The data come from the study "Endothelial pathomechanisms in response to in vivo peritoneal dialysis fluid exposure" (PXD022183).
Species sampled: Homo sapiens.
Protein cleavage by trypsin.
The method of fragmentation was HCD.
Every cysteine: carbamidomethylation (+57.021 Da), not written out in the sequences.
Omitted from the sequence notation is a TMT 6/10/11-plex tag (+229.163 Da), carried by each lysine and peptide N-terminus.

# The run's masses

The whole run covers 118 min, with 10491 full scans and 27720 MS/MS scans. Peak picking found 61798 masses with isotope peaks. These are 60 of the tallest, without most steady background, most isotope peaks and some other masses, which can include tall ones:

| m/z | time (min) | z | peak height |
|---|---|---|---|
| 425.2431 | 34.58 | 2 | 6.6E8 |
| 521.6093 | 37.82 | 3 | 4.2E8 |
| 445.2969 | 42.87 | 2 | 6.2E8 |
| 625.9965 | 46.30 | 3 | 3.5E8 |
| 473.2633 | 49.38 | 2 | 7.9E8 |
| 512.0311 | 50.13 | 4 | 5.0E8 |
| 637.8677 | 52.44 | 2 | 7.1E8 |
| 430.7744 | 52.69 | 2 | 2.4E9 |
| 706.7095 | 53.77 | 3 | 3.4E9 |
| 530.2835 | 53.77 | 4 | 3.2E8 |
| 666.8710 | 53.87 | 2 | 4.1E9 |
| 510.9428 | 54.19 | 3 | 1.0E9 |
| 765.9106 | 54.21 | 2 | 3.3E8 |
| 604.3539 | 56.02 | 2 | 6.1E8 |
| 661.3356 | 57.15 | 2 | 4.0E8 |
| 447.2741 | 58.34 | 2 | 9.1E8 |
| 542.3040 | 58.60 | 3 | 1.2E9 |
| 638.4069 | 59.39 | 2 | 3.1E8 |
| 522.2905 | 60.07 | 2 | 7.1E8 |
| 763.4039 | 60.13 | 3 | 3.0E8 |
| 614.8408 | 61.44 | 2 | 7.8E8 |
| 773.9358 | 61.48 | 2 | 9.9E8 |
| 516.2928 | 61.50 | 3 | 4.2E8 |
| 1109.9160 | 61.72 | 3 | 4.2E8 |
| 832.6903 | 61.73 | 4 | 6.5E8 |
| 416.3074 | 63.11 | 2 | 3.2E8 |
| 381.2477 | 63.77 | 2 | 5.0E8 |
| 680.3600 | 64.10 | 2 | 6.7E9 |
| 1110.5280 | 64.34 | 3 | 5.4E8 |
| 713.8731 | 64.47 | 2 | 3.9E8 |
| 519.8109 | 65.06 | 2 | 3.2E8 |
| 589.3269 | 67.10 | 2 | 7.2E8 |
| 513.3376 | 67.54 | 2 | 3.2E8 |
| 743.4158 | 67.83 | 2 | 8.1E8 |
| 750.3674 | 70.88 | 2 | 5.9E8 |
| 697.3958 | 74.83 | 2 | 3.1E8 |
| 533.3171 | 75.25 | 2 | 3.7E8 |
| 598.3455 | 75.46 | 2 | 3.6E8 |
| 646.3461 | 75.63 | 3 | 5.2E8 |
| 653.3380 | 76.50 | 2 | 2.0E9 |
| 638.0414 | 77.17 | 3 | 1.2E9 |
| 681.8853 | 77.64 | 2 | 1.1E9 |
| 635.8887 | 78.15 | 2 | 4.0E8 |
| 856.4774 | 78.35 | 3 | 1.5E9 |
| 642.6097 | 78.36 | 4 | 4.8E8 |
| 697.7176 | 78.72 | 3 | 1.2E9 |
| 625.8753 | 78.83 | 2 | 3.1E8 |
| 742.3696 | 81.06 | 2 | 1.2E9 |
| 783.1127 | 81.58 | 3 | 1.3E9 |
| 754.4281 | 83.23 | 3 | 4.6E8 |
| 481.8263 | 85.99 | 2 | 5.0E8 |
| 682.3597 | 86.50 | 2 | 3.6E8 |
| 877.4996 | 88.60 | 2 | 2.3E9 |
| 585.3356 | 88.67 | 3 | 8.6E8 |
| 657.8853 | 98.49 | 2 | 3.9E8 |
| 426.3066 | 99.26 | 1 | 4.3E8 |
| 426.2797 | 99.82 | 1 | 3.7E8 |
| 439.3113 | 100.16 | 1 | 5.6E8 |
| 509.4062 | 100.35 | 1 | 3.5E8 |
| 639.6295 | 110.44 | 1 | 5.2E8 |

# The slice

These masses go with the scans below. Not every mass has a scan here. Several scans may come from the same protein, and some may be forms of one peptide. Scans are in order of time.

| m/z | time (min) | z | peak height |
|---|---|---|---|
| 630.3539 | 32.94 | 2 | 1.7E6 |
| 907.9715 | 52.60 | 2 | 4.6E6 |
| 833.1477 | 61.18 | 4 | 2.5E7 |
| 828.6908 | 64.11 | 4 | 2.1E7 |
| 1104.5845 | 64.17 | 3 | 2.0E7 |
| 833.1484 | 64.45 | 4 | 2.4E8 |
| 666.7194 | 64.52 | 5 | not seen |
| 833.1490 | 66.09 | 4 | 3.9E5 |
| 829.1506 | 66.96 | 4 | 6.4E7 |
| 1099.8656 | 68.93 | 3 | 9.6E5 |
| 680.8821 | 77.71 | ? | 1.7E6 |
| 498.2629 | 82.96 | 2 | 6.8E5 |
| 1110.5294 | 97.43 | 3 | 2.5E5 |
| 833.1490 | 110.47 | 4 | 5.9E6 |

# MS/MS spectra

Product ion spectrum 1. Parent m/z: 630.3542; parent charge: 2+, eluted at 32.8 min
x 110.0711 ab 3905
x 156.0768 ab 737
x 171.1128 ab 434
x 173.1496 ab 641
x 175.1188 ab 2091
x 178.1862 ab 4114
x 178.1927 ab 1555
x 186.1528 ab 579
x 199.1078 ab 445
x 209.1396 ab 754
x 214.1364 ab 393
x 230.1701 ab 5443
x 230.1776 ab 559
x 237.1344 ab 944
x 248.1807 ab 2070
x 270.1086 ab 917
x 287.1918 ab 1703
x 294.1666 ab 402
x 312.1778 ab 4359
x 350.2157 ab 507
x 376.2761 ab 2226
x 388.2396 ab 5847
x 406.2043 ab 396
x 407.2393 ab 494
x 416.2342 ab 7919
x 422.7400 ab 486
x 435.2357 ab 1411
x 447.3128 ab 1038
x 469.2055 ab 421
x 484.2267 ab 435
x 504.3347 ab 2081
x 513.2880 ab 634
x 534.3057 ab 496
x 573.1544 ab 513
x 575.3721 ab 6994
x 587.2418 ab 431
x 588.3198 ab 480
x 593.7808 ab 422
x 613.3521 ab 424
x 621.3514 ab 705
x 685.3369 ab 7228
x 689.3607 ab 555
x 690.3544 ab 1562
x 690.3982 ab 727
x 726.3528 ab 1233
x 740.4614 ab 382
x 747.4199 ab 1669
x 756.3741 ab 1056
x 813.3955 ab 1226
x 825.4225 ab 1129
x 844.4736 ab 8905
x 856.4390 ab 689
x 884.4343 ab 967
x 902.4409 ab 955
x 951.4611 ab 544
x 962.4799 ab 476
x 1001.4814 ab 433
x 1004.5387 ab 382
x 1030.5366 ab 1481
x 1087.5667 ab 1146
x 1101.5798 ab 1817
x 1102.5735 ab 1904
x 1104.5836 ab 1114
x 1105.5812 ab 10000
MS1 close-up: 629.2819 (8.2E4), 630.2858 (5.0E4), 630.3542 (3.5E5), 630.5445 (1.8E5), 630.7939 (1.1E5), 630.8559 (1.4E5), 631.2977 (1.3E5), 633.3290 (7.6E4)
ID: GEPGDAGAK 99%
From: Collagen alpha-1(I) chain (COL1A1, P02452)
Fragment matches: 376.2761 is y1, 447.3128 is y2, 504.3347 is y3, 575.3721 is y4, 690.3982 is y5, 747.4199 is y6, 844.4736 is y7, 422.7400 is y7^2, 287.1918 is b1, 416.2342 is b2, 513.2880 is b3, 685.3369 is b5, 756.3741 is b6, 813.3955 is b7, 884.4343 is b8, 388.2396 is a2, 856.4390 is a8, 621.3514 is prec-H2O^2, 270.1086 is internal-PGD, 469.2055 is internal-PGDAGA, 230.1701 is intact tag

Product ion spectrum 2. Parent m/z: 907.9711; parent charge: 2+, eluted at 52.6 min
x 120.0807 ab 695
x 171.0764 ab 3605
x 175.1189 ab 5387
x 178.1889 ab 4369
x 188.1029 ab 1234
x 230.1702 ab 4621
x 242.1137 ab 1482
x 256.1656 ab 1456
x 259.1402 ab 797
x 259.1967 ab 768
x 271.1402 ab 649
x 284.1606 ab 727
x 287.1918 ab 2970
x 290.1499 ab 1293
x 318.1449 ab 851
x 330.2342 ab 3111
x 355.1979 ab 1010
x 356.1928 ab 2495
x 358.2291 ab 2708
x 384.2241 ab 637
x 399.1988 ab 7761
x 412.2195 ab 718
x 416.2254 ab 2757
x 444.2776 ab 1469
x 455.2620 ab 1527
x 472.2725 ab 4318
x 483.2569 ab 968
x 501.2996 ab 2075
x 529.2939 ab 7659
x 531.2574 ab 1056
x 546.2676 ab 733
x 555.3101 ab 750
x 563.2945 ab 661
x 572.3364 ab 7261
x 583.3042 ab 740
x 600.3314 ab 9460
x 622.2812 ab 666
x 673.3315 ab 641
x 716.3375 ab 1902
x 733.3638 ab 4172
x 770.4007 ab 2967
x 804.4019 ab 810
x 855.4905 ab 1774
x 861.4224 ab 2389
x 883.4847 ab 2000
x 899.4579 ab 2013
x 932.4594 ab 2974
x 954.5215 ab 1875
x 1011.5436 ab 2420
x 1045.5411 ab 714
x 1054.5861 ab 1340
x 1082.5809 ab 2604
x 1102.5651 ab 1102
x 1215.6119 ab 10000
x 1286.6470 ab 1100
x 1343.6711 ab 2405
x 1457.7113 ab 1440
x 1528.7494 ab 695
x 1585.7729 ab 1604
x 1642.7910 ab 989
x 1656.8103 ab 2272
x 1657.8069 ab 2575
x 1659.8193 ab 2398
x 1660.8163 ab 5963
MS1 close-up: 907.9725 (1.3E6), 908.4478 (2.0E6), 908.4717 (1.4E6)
ID: GANGAP[Oxidation]GIAGAP[Oxidation]GFP[Oxidation]GAR 75%
From: Collagen alpha-1(I) chain (COL1A1, P02452), if the peptide is right
Fragment matches: 175.1189 is y1, 416.2254 is y4, 563.2945 is y5, 733.3638 is y7, 804.4019 is y8, 861.4224 is y9, 932.4594 is y10, 1045.5411 is y11, 1102.5651 is y12, 1215.6119 is y13, 1286.6470 is y14, 1343.6711 is y15, 1457.7113 is y16, 1528.7494 is y17, 287.1918 is b1, 358.2291 is b2, 472.2725 is b3, 529.2939 is b4, 600.3314 is b5, 770.4007 is b7, 883.4847 is b8, 954.5215 is b9, 1011.5436 is b10, 1082.5809 is b11, 399.1988 is y4-NH3, 546.2676 is y5-NH3, 716.3375 is y7-NH3, 583.3042 is b5-NH3, 259.1967 is a1, 330.2342 is a2, 444.2776 is a3, 501.2996 is a4, 572.3364 is a5, 855.4905 is a8, 1054.5861 is a11, 899.4579 is prec-NH3^2, 171.0764 is internal-P[Oxidation]G, 242.1137 is internal-GAP[Oxidation], 284.1606 is internal-P[Oxidation]GI, 318.1449 is internal-P[Oxidation]GF, 355.1979 is internal-AP[Oxidation]GI, 412.2195 is internal-P[Oxidation]GIAG, 483.2569 is internal-P[Oxidation]GIAGA, 120.0807 is immonium F, 230.1702 is intact tag

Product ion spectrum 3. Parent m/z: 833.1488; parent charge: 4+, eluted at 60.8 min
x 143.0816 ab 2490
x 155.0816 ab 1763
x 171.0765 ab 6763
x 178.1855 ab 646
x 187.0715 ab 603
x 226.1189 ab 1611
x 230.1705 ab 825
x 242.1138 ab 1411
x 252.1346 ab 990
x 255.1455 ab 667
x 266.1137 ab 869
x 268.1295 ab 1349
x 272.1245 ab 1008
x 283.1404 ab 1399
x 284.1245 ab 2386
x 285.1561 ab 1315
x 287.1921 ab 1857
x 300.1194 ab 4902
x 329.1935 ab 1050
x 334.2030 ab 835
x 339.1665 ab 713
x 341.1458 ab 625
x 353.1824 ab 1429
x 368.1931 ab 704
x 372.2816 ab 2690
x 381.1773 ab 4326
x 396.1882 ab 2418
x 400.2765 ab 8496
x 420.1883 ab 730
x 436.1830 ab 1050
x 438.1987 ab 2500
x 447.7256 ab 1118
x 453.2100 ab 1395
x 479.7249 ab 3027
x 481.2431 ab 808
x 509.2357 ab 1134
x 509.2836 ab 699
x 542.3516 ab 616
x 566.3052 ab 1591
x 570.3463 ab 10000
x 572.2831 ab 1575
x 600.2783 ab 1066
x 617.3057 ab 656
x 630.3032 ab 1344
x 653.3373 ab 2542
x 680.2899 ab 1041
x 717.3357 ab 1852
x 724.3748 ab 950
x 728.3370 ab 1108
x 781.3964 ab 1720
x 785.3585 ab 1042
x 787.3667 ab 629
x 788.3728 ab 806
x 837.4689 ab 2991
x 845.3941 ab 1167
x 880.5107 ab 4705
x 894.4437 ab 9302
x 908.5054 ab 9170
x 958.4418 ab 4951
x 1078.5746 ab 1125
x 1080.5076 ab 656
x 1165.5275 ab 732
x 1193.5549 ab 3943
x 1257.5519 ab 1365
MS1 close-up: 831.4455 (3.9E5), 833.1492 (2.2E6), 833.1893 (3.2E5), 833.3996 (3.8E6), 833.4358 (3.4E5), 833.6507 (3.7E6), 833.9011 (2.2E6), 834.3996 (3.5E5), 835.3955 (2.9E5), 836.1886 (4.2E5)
ID: GLP[Oxidation]GPP[Oxidation]GAP[Oxidation]GPQGFQGPPGEP[Oxidation]GEP[Oxidation]GASGPM[Oxidation]GPR 25%; else GLP[Oxidation]GPP[Oxidation]GAP[Oxidation]GPQGFQGPPGEP[Oxidation]GEP[Oxidation]GASGP[Oxidation]MGPR 10%
Too few site-determining ions to place the modification firmly.
From: Collagen alpha-1(I) chain (COL1A1, P02452), if the peptide is right
Fragment matches (best match): 329.1935 is y3, 630.3032 is y6, 717.3357 is y7, 788.3728 is y8, 845.3941 is y9, 958.4418 is y10, 479.7249 is y10^2, 1257.5519 is y13, 287.1921 is b1, 400.2765 is b2, 570.3463 is b4, 837.4689 is b7, 908.5054 is b8, 1078.5746 is b10, 255.1455 is y2-NH3, 509.2836 is y5-CH4SO, 566.3052 is y6-CH4SO, 653.3373 is y7-CH4SO, 724.3748 is y8-CH4SO, 781.3964 is y9-CH4SO, 894.4437 is y10-CH4SO, 447.7256 is y10-CH4SO^2, 1080.5076 is y12-CH4SO, 1193.5549 is y13-CH4SO, 372.2816 is a2, 542.3516 is a4, 880.5107 is a8, 242.1138 is internal-P[Oxidation]GA, 252.1346 is internal-GPP, 266.1137 is internal-PGE-H2O, 268.1295 is internal-P[Oxidation]GP, 283.1404 is internal-GPQ, 284.1245 is internal-PGE, 300.1194 is internal-GEP[Oxidation], 339.1665 is internal-PP[Oxidation]GA, 381.1773 is internal-P[Oxidation]GPP[Oxidation], 396.1882 is internal-P[Oxidation]GPQ, 438.1987 is internal-P[Oxidation]GPP[Oxidation]G, 453.2100 is internal-P[Oxidation]GPQG, 509.2357 is internal-P[Oxidation]GPP[Oxidation]GA, 600.2783 is internal-P[Oxidation]GPQGF, 230.1705 is intact tag

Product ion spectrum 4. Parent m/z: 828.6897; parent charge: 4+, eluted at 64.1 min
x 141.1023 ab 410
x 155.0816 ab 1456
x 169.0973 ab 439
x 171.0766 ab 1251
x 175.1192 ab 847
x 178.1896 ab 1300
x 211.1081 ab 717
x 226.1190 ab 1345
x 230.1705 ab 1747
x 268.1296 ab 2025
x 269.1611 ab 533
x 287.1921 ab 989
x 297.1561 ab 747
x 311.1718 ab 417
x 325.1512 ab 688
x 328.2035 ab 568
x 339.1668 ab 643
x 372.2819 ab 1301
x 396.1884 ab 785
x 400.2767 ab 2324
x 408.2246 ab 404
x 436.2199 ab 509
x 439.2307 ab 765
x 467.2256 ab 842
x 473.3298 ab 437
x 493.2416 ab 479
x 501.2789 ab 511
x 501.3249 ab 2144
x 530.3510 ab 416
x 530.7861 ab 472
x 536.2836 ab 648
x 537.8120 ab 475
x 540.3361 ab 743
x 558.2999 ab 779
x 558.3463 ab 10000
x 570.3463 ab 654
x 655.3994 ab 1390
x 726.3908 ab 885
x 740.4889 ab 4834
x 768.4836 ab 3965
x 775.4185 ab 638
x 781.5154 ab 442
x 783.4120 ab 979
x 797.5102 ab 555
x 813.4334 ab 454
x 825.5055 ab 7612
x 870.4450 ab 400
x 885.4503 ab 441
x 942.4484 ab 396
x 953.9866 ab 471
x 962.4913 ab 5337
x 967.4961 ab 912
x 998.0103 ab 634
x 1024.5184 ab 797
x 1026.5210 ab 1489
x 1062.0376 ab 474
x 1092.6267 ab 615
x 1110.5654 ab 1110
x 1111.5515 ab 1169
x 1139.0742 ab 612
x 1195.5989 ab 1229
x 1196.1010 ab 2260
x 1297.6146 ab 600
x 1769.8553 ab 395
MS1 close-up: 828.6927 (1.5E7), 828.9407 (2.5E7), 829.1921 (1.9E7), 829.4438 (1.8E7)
ID: GLTGPIGPP[Oxidation]GPAGAPGDKGESGPSGPAGPTGAR 85%
From: Collagen alpha-1(I) chain (COL1A1, P02452)
Fragment matches: 175.1192 is y1, 501.2789 is y5, 558.2999 is y6, 726.3908 is y8, 783.4120 is y9, 870.4450 is y10, 967.4961 is y11, 1024.5184 is y12, 1111.5515 is y13, 1297.6146 is y15, 885.4503 is y17^2, 962.4913 is y19^2, 998.0103 is y20^2, 1026.5210 is y21^2, 1062.0376 is y22^2, 1110.5654 is y23^2, 1139.0742 is y24^2, 1195.5989 is y25^2, 287.1921 is b1, 400.2767 is b2, 501.3249 is b3, 558.3463 is b4, 655.3994 is b5, 768.4836 is b6, 825.5055 is b7, 1092.6267 is b10, 953.9866 is y19-NH3^2, 540.3361 is b4-H2O, 372.2819 is a2, 473.3298 is a3, 530.3510 is a4, 740.4889 is a6, 797.5102 is a7, 141.1023 is internal-PA-CO, 155.0816 is internal-GP, 169.0973 is internal-PA, 171.0766 is internal-P[Oxidation]G, 211.1081 is internal-PP[Oxidation], 226.1190 is internal-GPA, 268.1296 is internal-GPP[Oxidation], 297.1561 is internal-PAGA, 325.1512 is internal-GPP[Oxidation]G, 339.1668 is internal-P[Oxidation]GPA, 396.1884 is internal-P[Oxidation]GPAG, 436.2199 is internal-PP[Oxidation]GPA, 467.2256 is internal-P[Oxidation]GPAGA, 493.2416 is internal-PP[Oxidation]GPAG, 813.4334 is internal-PGDKGE, 230.1705 is intact tag, 1196.1010 is y25^2+i

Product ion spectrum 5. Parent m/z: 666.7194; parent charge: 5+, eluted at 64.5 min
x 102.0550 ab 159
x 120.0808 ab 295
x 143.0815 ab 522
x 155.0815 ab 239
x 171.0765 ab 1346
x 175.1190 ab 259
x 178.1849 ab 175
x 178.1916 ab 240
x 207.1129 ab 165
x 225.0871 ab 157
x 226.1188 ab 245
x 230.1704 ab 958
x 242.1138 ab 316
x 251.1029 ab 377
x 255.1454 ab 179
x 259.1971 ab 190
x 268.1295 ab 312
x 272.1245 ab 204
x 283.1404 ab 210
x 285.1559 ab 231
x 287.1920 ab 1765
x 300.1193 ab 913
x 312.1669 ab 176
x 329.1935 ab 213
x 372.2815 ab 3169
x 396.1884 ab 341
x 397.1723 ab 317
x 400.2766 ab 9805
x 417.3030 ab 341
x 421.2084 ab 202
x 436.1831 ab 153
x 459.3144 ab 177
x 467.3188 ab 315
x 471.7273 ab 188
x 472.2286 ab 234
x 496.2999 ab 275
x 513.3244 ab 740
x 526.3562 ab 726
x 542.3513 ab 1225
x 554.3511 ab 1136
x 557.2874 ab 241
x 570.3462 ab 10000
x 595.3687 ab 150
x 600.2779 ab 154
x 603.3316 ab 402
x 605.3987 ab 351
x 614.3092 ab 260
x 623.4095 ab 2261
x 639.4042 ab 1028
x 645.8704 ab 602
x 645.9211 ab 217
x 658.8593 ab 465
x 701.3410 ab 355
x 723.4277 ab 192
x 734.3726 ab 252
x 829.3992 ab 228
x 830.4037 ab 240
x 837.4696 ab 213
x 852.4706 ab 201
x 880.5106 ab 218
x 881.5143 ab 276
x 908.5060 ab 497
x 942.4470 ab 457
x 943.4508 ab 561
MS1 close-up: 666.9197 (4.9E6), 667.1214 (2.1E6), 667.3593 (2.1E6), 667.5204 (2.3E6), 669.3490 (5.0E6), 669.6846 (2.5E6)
ID: GLP[Oxidation]GPP[Oxidation]GAP[Oxidation]GPQGFQGPP[Oxidation]GEP[Oxidation]GEP[Oxidation]GASGPMGPR 30%
From: Collagen alpha-1(I) chain (COL1A1, P02452), if the peptide is right
Fragment matches: 175.1190 is y1, 329.1935 is y3, 557.2874 is y5, 614.3092 is y6, 701.3410 is y7, 829.3992 is y9, 942.4470 is y10, 471.7273 is y10^2, 287.1920 is b1, 400.2766 is b2, 513.3244 is b3, 570.3462 is b4, 837.4696 is b7, 908.5060 is b8, 255.1454 is y2-NH3, 312.1669 is y3-NH3, 259.1971 is a1, 372.2815 is a2, 542.3513 is a4, 880.5106 is a8, 143.0815 is internal-P[Oxidation]G-CO, 155.0815 is internal-GP, 171.0765 is internal-P[Oxidation]G, 226.1188 is internal-PQ, 242.1138 is internal-P[Oxidation]GA, 268.1295 is internal-P[Oxidation]GP, 283.1404 is internal-GPQ, 300.1193 is internal-P[Oxidation]GE, 396.1884 is internal-P[Oxidation]GPQ, 397.1723 is internal-PP[Oxidation]GE, 600.2779 is internal-P[Oxidation]GPQGF, 102.0550 is immonium E, 120.0808 is immonium F, 230.1704 is intact tag, 830.4037 is y9+i

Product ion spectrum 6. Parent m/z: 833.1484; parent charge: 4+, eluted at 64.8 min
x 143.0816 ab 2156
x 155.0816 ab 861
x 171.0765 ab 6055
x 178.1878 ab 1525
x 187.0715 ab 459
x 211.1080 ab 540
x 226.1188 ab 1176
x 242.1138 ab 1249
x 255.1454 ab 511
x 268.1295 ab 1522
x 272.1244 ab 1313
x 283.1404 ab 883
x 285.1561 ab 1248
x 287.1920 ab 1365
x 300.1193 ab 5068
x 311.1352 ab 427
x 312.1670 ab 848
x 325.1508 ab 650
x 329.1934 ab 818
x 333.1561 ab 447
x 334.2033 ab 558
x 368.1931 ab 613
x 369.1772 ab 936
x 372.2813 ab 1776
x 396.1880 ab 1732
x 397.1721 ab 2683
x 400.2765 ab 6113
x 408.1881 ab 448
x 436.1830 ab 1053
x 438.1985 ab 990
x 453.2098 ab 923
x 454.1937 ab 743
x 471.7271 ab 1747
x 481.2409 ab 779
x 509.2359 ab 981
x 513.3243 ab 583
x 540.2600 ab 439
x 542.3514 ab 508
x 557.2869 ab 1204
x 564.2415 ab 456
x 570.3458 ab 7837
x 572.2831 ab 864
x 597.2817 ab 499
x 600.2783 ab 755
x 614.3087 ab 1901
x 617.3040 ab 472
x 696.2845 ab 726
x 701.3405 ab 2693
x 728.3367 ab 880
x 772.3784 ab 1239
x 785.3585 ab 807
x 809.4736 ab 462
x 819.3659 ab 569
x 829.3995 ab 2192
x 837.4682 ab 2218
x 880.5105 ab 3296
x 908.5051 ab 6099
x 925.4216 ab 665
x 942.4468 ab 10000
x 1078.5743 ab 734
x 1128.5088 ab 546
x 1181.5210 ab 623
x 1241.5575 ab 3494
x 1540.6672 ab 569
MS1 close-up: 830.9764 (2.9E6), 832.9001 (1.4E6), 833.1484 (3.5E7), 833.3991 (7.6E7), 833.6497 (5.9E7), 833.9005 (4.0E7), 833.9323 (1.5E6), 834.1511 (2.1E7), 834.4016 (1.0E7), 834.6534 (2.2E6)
ID: GLP[Oxidation]GPP[Oxidation]GAP[Oxidation]GPQGFQGPP[Oxidation]GEP[Oxidation]GEP[Oxidation]GASGPMGPR 70%
From: Collagen alpha-1(I) chain (COL1A1, P02452), if the peptide is right
Fragment matches: 329.1934 is y3, 557.2869 is y5, 614.3087 is y6, 701.3405 is y7, 772.3784 is y8, 829.3995 is y9, 942.4468 is y10, 471.7271 is y10^2, 1128.5088 is y12, 1241.5575 is y13, 1540.6672 is y16, 819.3659 is y17^2, 287.1920 is b1, 400.2765 is b2, 513.3243 is b3, 570.3458 is b4, 837.4682 is b7, 908.5051 is b8, 1078.5743 is b10, 255.1454 is y2-NH3, 312.1670 is y3-NH3, 540.2600 is y5-NH3, 597.2817 is y6-NH3, 925.4216 is y10-NH3, 372.2813 is a2, 542.3514 is a4, 809.4736 is a7, 880.5105 is a8, 143.0816 is internal-P[Oxidation]G-CO, 155.0816 is internal-GP, 171.0765 is internal-P[Oxidation]G, 187.0715 is internal-GE, 211.1080 is internal-PP[Oxidation], 226.1188 is internal-PQ, 242.1138 is internal-P[Oxidation]GA, 268.1295 is internal-P[Oxidation]GP, 283.1404 is internal-GPQ, 300.1193 is internal-P[Oxidation]GE, 325.1508 is internal-GPP[Oxidation]G, 333.1561 is internal-QGF, 396.1880 is internal-P[Oxidation]GPQ, 397.1721 is internal-PP[Oxidation]GE, 438.1985 is internal-P[Oxidation]GPP[Oxidation]G, 453.2098 is internal-P[Oxidation]GPQG, 509.2359 is internal-P[Oxidation]GPP[Oxidation]GA, 600.2783 is internal-P[Oxidation]GPQGF

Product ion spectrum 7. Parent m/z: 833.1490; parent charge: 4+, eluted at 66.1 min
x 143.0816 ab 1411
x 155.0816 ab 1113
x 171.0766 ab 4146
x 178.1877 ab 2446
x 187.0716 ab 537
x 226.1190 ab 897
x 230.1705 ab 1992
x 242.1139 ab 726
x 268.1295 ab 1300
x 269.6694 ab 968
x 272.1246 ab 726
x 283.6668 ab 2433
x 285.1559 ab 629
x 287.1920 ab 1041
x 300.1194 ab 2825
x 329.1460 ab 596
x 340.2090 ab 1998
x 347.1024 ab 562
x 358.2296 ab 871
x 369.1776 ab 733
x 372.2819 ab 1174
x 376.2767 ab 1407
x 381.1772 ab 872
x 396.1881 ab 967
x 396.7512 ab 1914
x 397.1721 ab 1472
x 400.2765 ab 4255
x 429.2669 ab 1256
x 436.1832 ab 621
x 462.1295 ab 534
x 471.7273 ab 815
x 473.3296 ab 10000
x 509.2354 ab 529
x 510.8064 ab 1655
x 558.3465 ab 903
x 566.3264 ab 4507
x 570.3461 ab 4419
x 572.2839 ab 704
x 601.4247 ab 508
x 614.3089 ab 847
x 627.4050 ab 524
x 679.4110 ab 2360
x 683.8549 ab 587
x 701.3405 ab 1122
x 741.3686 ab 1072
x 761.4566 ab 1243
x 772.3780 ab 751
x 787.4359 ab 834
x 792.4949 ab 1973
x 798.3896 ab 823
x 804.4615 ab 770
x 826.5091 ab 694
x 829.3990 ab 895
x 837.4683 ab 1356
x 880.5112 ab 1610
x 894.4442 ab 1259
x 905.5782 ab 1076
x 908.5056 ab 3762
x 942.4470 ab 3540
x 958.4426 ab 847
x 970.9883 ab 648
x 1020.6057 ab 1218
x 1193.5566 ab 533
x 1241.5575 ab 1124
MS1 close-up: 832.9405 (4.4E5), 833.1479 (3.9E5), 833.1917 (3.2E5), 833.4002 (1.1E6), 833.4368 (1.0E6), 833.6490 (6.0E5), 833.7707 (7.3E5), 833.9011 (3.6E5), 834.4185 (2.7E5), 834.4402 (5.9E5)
ID: GLP[Oxidation]GPP[Oxidation]GAP[Oxidation]GPQGFQGPP[Oxidation]GEP[Oxidation]GEP[Oxidation]GASGPMGPR 35%
From: Collagen alpha-1(I) chain (COL1A1, P02452), if the peptide is right
Fragment matches: 614.3089 is y6, 701.3405 is y7, 772.3780 is y8, 829.3990 is y9, 942.4470 is y10, 471.7273 is y10^2, 1241.5575 is y13, 287.1920 is b1, 400.2765 is b2, 570.3461 is b4, 837.4683 is b7, 908.5056 is b8, 372.2819 is a2, 880.5112 is a8, 242.1139 is internal-P[Oxidation]GA, 268.1295 is internal-P[Oxidation]GP, 300.1194 is internal-P[Oxidation]GE, 329.1460 is internal-P[Oxidation]GAS, 381.1772 is internal-P[Oxidation]GPP[Oxidation], 396.1881 is internal-P[Oxidation]GPQ, 397.1721 is internal-PP[Oxidation]GE, 509.2354 is internal-P[Oxidation]GPP[Oxidation]GA, 230.1705 is intact tag

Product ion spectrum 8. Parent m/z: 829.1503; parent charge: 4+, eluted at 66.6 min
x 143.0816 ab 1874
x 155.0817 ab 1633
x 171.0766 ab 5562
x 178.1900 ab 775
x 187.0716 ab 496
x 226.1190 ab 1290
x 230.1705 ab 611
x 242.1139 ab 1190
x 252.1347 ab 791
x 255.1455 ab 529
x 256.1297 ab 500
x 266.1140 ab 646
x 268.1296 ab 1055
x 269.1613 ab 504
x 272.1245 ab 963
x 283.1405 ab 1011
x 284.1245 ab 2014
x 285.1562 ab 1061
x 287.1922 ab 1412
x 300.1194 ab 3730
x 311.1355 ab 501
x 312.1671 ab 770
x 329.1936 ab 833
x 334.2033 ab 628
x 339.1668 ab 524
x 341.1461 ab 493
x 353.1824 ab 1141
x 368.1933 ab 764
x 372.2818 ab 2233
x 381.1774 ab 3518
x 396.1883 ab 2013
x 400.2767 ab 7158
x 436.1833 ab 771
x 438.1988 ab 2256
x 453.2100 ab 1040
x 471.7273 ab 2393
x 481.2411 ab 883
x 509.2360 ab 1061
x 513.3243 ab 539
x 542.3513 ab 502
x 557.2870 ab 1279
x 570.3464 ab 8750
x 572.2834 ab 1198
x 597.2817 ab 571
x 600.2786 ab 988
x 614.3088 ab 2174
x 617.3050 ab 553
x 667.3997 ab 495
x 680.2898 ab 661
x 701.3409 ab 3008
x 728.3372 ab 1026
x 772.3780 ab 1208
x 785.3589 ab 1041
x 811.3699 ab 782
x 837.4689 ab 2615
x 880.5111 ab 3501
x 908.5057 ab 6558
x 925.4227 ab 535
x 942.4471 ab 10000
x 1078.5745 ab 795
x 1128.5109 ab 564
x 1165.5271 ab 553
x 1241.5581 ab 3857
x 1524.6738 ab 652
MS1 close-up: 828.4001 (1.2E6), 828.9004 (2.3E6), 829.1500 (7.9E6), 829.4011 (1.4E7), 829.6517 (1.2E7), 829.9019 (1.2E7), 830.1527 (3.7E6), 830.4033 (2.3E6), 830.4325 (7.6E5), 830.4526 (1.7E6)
ID: GLP[Oxidation]GPP[Oxidation]GAP[Oxidation]GPQGFQGPPGEP[Oxidation]GEP[Oxidation]GASGPMGPR 75%
From: Collagen alpha-1(I) chain (COL1A1, P02452), if the peptide is right
Fragment matches: 329.1936 is y3, 557.2870 is y5, 614.3088 is y6, 701.3409 is y7, 772.3780 is y8, 942.4471 is y10, 471.7273 is y10^2, 1128.5109 is y12, 1241.5581 is y13, 1524.6738 is y16, 811.3699 is y17^2, 287.1922 is b1, 400.2767 is b2, 513.3243 is b3, 570.3464 is b4, 667.3997 is b5, 837.4689 is b7, 908.5057 is b8, 1078.5745 is b10, 255.1455 is y2-NH3, 312.1671 is y3-NH3, 597.2817 is y6-NH3, 925.4227 is y10-NH3, 372.2818 is a2, 542.3513 is a4, 880.5111 is a8, 143.0816 is internal-P[Oxidation]G-CO, 155.0817 is internal-GP, 171.0766 is internal-P[Oxidation]G, 187.0716 is internal-GE, 226.1190 is internal-PQ, 242.1139 is internal-P[Oxidation]GA, 252.1347 is internal-GPP, 266.1140 is internal-PGE-H2O, 268.1296 is internal-P[Oxidation]GP, 283.1405 is internal-GPQ, 284.1245 is internal-PGE, 300.1194 is internal-GEP[Oxidation], 339.1668 is internal-PP[Oxidation]GA, 381.1774 is internal-P[Oxidation]GPP[Oxidation], 396.1883 is internal-P[Oxidation]GPQ, 438.1988 is internal-P[Oxidation]GPP[Oxidation]G, 453.2100 is internal-P[Oxidation]GPQG, 509.2360 is internal-P[Oxidation]GPP[Oxidation]GA, 600.2786 is internal-P[Oxidation]GPQGF, 230.1705 is intact tag

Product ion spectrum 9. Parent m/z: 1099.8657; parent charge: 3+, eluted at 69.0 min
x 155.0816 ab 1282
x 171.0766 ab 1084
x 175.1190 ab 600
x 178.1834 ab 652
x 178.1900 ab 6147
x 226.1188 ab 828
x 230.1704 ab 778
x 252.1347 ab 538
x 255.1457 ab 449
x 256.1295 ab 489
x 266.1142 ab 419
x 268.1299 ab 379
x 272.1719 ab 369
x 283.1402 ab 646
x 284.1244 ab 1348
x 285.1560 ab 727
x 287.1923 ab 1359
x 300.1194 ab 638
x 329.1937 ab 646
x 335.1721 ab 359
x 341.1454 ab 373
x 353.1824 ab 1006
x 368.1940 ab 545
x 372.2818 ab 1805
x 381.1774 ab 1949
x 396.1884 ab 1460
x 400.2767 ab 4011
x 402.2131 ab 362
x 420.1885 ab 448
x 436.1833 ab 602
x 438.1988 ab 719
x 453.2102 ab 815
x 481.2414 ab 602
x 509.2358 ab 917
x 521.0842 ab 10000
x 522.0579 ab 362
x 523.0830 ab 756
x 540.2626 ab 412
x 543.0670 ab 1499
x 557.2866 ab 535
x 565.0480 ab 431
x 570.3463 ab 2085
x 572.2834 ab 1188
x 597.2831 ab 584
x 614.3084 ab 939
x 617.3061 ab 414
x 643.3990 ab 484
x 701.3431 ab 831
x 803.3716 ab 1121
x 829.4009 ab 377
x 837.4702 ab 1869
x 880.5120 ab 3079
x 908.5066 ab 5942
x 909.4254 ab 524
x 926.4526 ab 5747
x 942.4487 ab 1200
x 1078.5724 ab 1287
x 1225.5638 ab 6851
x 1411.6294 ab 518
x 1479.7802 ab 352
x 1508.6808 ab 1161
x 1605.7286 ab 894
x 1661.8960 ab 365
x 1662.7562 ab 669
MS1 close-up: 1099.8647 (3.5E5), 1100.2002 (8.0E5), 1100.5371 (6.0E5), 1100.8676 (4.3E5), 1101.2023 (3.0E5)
ID: GLP[Oxidation]GPP[Oxidation]GAP[Oxidation]GPQGFQGPPGEP[Oxidation]GEPGASGPMGPR 70%
From: Collagen alpha-1(I) chain (COL1A1, P02452), if the peptide is right
Fragment matches: 175.1190 is y1, 272.1719 is y2, 329.1937 is y3, 557.2866 is y5, 614.3084 is y6, 701.3431 is y7, 829.4009 is y9, 926.4526 is y10, 1225.5638 is y13, 1411.6294 is y15, 1508.6808 is y16, 1605.7286 is y17, 803.3716 is y17^2, 1662.7562 is y18, 287.1923 is b1, 400.2767 is b2, 570.3463 is b4, 837.4702 is b7, 908.5066 is b8, 1078.5724 is b10, 255.1457 is y2-NH3, 540.2626 is y5-NH3, 597.2831 is y6-NH3, 909.4254 is y10-NH3, 372.2818 is a2, 880.5120 is a8, 155.0816 is internal-GP, 171.0766 is internal-P[Oxidation]G, 226.1188 is internal-PQ, 252.1347 is internal-GPP, 266.1142 is internal-PGE-H2O, 268.1299 is internal-P[Oxidation]GP, 283.1402 is internal-GPQ, 284.1244 is internal-PGE, 300.1194 is internal-GEP[Oxidation], 341.1454 is internal-GEPG, 381.1774 is internal-P[Oxidation]GPP[Oxidation], 396.1884 is internal-P[Oxidation]GPQ, 438.1988 is internal-P[Oxidation]GPP[Oxidation]G, 453.2102 is internal-P[Oxidation]GPQG, 509.2358 is internal-P[Oxidation]GPP[Oxidation]GA, 230.1704 is intact tag

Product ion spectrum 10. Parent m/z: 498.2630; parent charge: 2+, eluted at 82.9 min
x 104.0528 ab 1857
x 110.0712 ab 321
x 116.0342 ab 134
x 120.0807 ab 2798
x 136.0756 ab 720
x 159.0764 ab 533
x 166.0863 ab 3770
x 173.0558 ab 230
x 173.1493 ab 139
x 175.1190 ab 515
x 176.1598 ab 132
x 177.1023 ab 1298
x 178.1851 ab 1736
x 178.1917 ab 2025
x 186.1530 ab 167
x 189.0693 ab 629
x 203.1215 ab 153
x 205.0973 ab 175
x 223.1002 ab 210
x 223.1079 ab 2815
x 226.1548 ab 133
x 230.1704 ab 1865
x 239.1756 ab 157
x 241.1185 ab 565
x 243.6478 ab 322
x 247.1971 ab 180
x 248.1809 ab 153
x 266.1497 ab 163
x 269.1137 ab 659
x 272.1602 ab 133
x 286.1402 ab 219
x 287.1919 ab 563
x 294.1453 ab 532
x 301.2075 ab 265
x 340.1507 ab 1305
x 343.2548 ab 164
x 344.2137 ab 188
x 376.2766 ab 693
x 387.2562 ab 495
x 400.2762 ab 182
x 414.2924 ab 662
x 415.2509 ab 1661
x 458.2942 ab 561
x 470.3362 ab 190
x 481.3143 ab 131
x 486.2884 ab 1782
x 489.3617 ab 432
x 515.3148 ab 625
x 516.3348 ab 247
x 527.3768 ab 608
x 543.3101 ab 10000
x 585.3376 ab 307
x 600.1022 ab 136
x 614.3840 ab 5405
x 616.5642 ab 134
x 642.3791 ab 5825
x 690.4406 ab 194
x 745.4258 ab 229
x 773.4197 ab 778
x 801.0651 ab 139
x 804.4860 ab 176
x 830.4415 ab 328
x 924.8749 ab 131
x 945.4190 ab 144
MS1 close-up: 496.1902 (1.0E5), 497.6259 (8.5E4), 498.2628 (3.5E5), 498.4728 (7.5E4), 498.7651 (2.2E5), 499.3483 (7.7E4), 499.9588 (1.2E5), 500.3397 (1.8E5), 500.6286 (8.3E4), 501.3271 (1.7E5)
ID: GQAGVMGF 99%
From: Collagen alpha-1(I) chain (COL1A1, P02452)
Fragment matches: 166.0863 is y1, 223.1079 is y2, 287.1919 is b1, 415.2509 is b2, 486.2884 is b3, 543.3101 is b4, 642.3791 is b5, 773.4197 is b6, 830.4415 is b7, 205.0973 is y2-H2O, 387.2562 is a2, 458.2942 is a3, 515.3148 is a4, 614.3840 is a5, 745.4258 is a6, 189.0693 is internal-MG, 104.0528 is immonium M, 120.0807 is immonium F, 230.1704 is intact tag

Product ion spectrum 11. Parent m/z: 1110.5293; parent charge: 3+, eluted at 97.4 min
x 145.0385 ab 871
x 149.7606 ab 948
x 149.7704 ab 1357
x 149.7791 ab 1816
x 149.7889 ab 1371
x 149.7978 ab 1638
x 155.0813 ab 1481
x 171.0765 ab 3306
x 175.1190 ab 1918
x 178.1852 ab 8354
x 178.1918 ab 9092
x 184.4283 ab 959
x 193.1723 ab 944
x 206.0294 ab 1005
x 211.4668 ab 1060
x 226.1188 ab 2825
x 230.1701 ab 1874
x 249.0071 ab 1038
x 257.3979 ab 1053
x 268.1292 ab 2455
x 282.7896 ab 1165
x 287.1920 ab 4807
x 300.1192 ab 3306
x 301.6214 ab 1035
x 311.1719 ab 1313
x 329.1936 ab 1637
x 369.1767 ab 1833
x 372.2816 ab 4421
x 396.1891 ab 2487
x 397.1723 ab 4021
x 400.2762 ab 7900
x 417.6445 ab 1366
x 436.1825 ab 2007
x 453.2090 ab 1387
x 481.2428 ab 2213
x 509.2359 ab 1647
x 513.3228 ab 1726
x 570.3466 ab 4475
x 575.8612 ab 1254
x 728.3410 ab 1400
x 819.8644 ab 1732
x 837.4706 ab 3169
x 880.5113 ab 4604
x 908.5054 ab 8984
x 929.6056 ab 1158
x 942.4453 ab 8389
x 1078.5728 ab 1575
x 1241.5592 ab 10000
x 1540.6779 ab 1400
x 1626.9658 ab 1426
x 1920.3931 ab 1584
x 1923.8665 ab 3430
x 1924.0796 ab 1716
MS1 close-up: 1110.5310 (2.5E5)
ID: GLP[Oxidation]GPP[Oxidation]GAP[Oxidation]GPQGFQGPP[Oxidation]GEP[Oxidation]GEPGASGPM[Oxidation]GPR 25%; else GLP[Oxidation]GP[Oxidation]PGAP[Oxidation]GPQGFQGPP[Oxidation]GEP[Oxidation]GEP[Oxidation]GASGPMGPR 10%
Too few site-determining ions to place the modification firmly.
From: Collagen alpha-1(I) chain (COL1A1, P02452), if the peptide is right
Fragment matches (best match): 175.1190 is y1, 329.1936 is y3, 942.4453 is y10, 1241.5592 is y13, 1540.6779 is y16, 287.1920 is b1, 400.2762 is b2, 513.3228 is b3, 570.3466 is b4, 837.4706 is b7, 908.5054 is b8, 1078.5728 is b10, 372.2816 is a2, 880.5113 is a8, 155.0813 is internal-GP, 171.0765 is internal-P[Oxidation]G, 226.1188 is internal-PQ, 268.1292 is internal-P[Oxidation]GP, 300.1192 is internal-P[Oxidation]GE, 396.1891 is internal-P[Oxidation]GPQ, 397.1723 is internal-PP[Oxidation]GE, 453.2090 is internal-P[Oxidation]GPQG, 509.2359 is internal-P[Oxidation]GPP[Oxidation]GA, 230.1701 is intact tag

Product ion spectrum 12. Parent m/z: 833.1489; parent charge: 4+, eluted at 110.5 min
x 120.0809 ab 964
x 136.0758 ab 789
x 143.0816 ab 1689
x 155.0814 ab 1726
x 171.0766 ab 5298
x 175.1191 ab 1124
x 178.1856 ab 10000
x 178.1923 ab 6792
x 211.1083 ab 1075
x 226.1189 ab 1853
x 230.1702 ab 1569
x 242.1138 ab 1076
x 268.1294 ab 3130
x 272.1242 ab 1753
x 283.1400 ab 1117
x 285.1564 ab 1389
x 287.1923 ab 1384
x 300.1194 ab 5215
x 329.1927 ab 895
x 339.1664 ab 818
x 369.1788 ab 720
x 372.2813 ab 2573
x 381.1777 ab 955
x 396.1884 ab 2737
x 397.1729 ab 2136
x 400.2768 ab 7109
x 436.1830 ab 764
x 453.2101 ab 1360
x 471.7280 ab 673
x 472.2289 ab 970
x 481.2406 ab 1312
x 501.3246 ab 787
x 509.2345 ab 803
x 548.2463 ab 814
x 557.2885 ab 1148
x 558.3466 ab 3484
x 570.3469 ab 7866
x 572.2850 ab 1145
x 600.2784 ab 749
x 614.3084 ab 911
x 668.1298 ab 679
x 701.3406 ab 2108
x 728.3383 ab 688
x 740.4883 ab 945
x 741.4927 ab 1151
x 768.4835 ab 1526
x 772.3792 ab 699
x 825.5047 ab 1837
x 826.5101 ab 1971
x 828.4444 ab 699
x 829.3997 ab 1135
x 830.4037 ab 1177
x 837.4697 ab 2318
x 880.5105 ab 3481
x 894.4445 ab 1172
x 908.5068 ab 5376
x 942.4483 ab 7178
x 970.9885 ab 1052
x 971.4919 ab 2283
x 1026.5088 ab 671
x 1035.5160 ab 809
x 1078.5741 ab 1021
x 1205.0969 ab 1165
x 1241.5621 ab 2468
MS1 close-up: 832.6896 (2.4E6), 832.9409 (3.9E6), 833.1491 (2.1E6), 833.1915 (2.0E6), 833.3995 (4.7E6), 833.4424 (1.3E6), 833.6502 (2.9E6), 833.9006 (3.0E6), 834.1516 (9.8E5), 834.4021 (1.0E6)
ID: GLP[Oxidation]GP[Oxidation]PGAP[Oxidation]GPQGFQGPP[Oxidation]GEP[Oxidation]GEP[Oxidation]GASGPMGPR 20%; else GLP[Oxidation]GPP[Oxidation]GAP[Oxidation]GP[Oxidation]QGFQGPPGEP[Oxidation]GEP[Oxidation]GASGPMGPR 20%
Too few site-determining ions to place the modification firmly.
From: Collagen alpha-1(I) chain (COL1A1, P02452), if the peptide is right
Fragment matches (best match): 175.1191 is y1, 329.1927 is y3, 557.2885 is y5, 614.3084 is y6, 701.3406 is y7, 772.3792 is y8, 829.3997 is y9, 942.4483 is y10, 471.7280 is y10^2, 1241.5621 is y13, 287.1923 is b1, 400.2768 is b2, 570.3469 is b4, 837.4697 is b7, 908.5068 is b8, 1078.5741 is b10, 372.2813 is a2, 880.5105 is a8, 226.1189 is internal-PGA, 242.1138 is internal-GAP[Oxidation], 268.1294 is internal-GP[Oxidation]P, 283.1400 is internal-GPQ, 300.1194 is internal-P[Oxidation]GE, 339.1664 is internal-P[Oxidation]PGA, 381.1777 is internal-P[Oxidation]GP[Oxidation]P, 396.1884 is internal-P[Oxidation]GPQ, 397.1729 is internal-PP[Oxidation]GE, 453.2101 is internal-P[Oxidation]GPQG, 509.2345 is internal-P[Oxidation]GP[Oxidation]PGA, 600.2784 is internal-P[Oxidation]GPQGF, 120.0809 is immonium F, 230.1702 is intact tag, 830.4037 is y9+i

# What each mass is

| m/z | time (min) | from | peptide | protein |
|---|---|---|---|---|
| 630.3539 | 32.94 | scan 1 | GEPGDAGAK | COL1A1 |
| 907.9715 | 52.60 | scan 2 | GANGAP[Oxidation]GIAGAP[Oxidation]GFP[Oxidation]GAR (uncertain) | COL1A1, if the peptide is right |
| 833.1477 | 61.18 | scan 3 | GLP[Oxidation]GPP[Oxidation]GAP[Oxidation]GPQGFQGPPGEP[Oxidation]GEP[Oxidation]GASGPM[Oxidation]GPR (only a guess) | COL1A1, if the peptide is right |
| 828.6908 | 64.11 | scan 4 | GLTGPIGPP[Oxidation]GPAGAPGDKGESGPSGPAGPTGAR | COL1A1 |
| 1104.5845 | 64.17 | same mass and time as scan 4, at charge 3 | GLTGPIGPP[Oxidation]GPAGAPGDKGESGPSGPAGPTGAR | COL1A1 |
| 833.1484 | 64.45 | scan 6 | GLP[Oxidation]GPP[Oxidation]GAP[Oxidation]GPQGFQGPP[Oxidation]GEP[Oxidation]GEP[Oxidation]GASGPMGPR (uncertain) | COL1A1, if the peptide is right |
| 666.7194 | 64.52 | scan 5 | GLP[Oxidation]GPP[Oxidation]GAP[Oxidation]GPQGFQGPP[Oxidation]GEP[Oxidation]GEP[Oxidation]GASGPMGPR (only a guess) | COL1A1, if the peptide is right |
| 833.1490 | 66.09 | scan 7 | GLP[Oxidation]GPP[Oxidation]GAP[Oxidation]GPQGFQGPP[Oxidation]GEP[Oxidation]GEP[Oxidation]GASGPMGPR (only a guess) | COL1A1, if the peptide is right |
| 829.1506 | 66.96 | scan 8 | GLP[Oxidation]GPP[Oxidation]GAP[Oxidation]GPQGFQGPPGEP[Oxidation]GEP[Oxidation]GASGPMGPR (uncertain) | COL1A1, if the peptide is right |
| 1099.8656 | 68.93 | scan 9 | GLP[Oxidation]GPP[Oxidation]GAP[Oxidation]GPQGFQGPPGEP[Oxidation]GEPGASGPMGPR (uncertain) | COL1A1, if the peptide is right |
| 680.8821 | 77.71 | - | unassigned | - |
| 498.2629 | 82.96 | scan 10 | GQAGVMGF | COL1A1 |
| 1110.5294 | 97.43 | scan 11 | GLP[Oxidation]GPP[Oxidation]GAP[Oxidation]GPQGFQGPP[Oxidation]GEP[Oxidation]GEPGASGPM[Oxidation]GPR (only a guess) | COL1A1, if the peptide is right |
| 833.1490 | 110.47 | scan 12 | GLP[Oxidation]GP[Oxidation]PGAP[Oxidation]GPQGFQGPP[Oxidation]GEP[Oxidation]GEP[Oxidation]GASGPMGPR (only a guess) | COL1A1, if the peptide is right |

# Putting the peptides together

- Scans 1, 4 and 10: 3 peptides of Collagen alpha-1(I) chain (COL1A1, P02452). These scans cover residues 575-582, 764-796 and 827-835 of its 1464 residues. Scans 2, 3, 5, 6, 7, 8, 9, 11 and 12 may belong here too.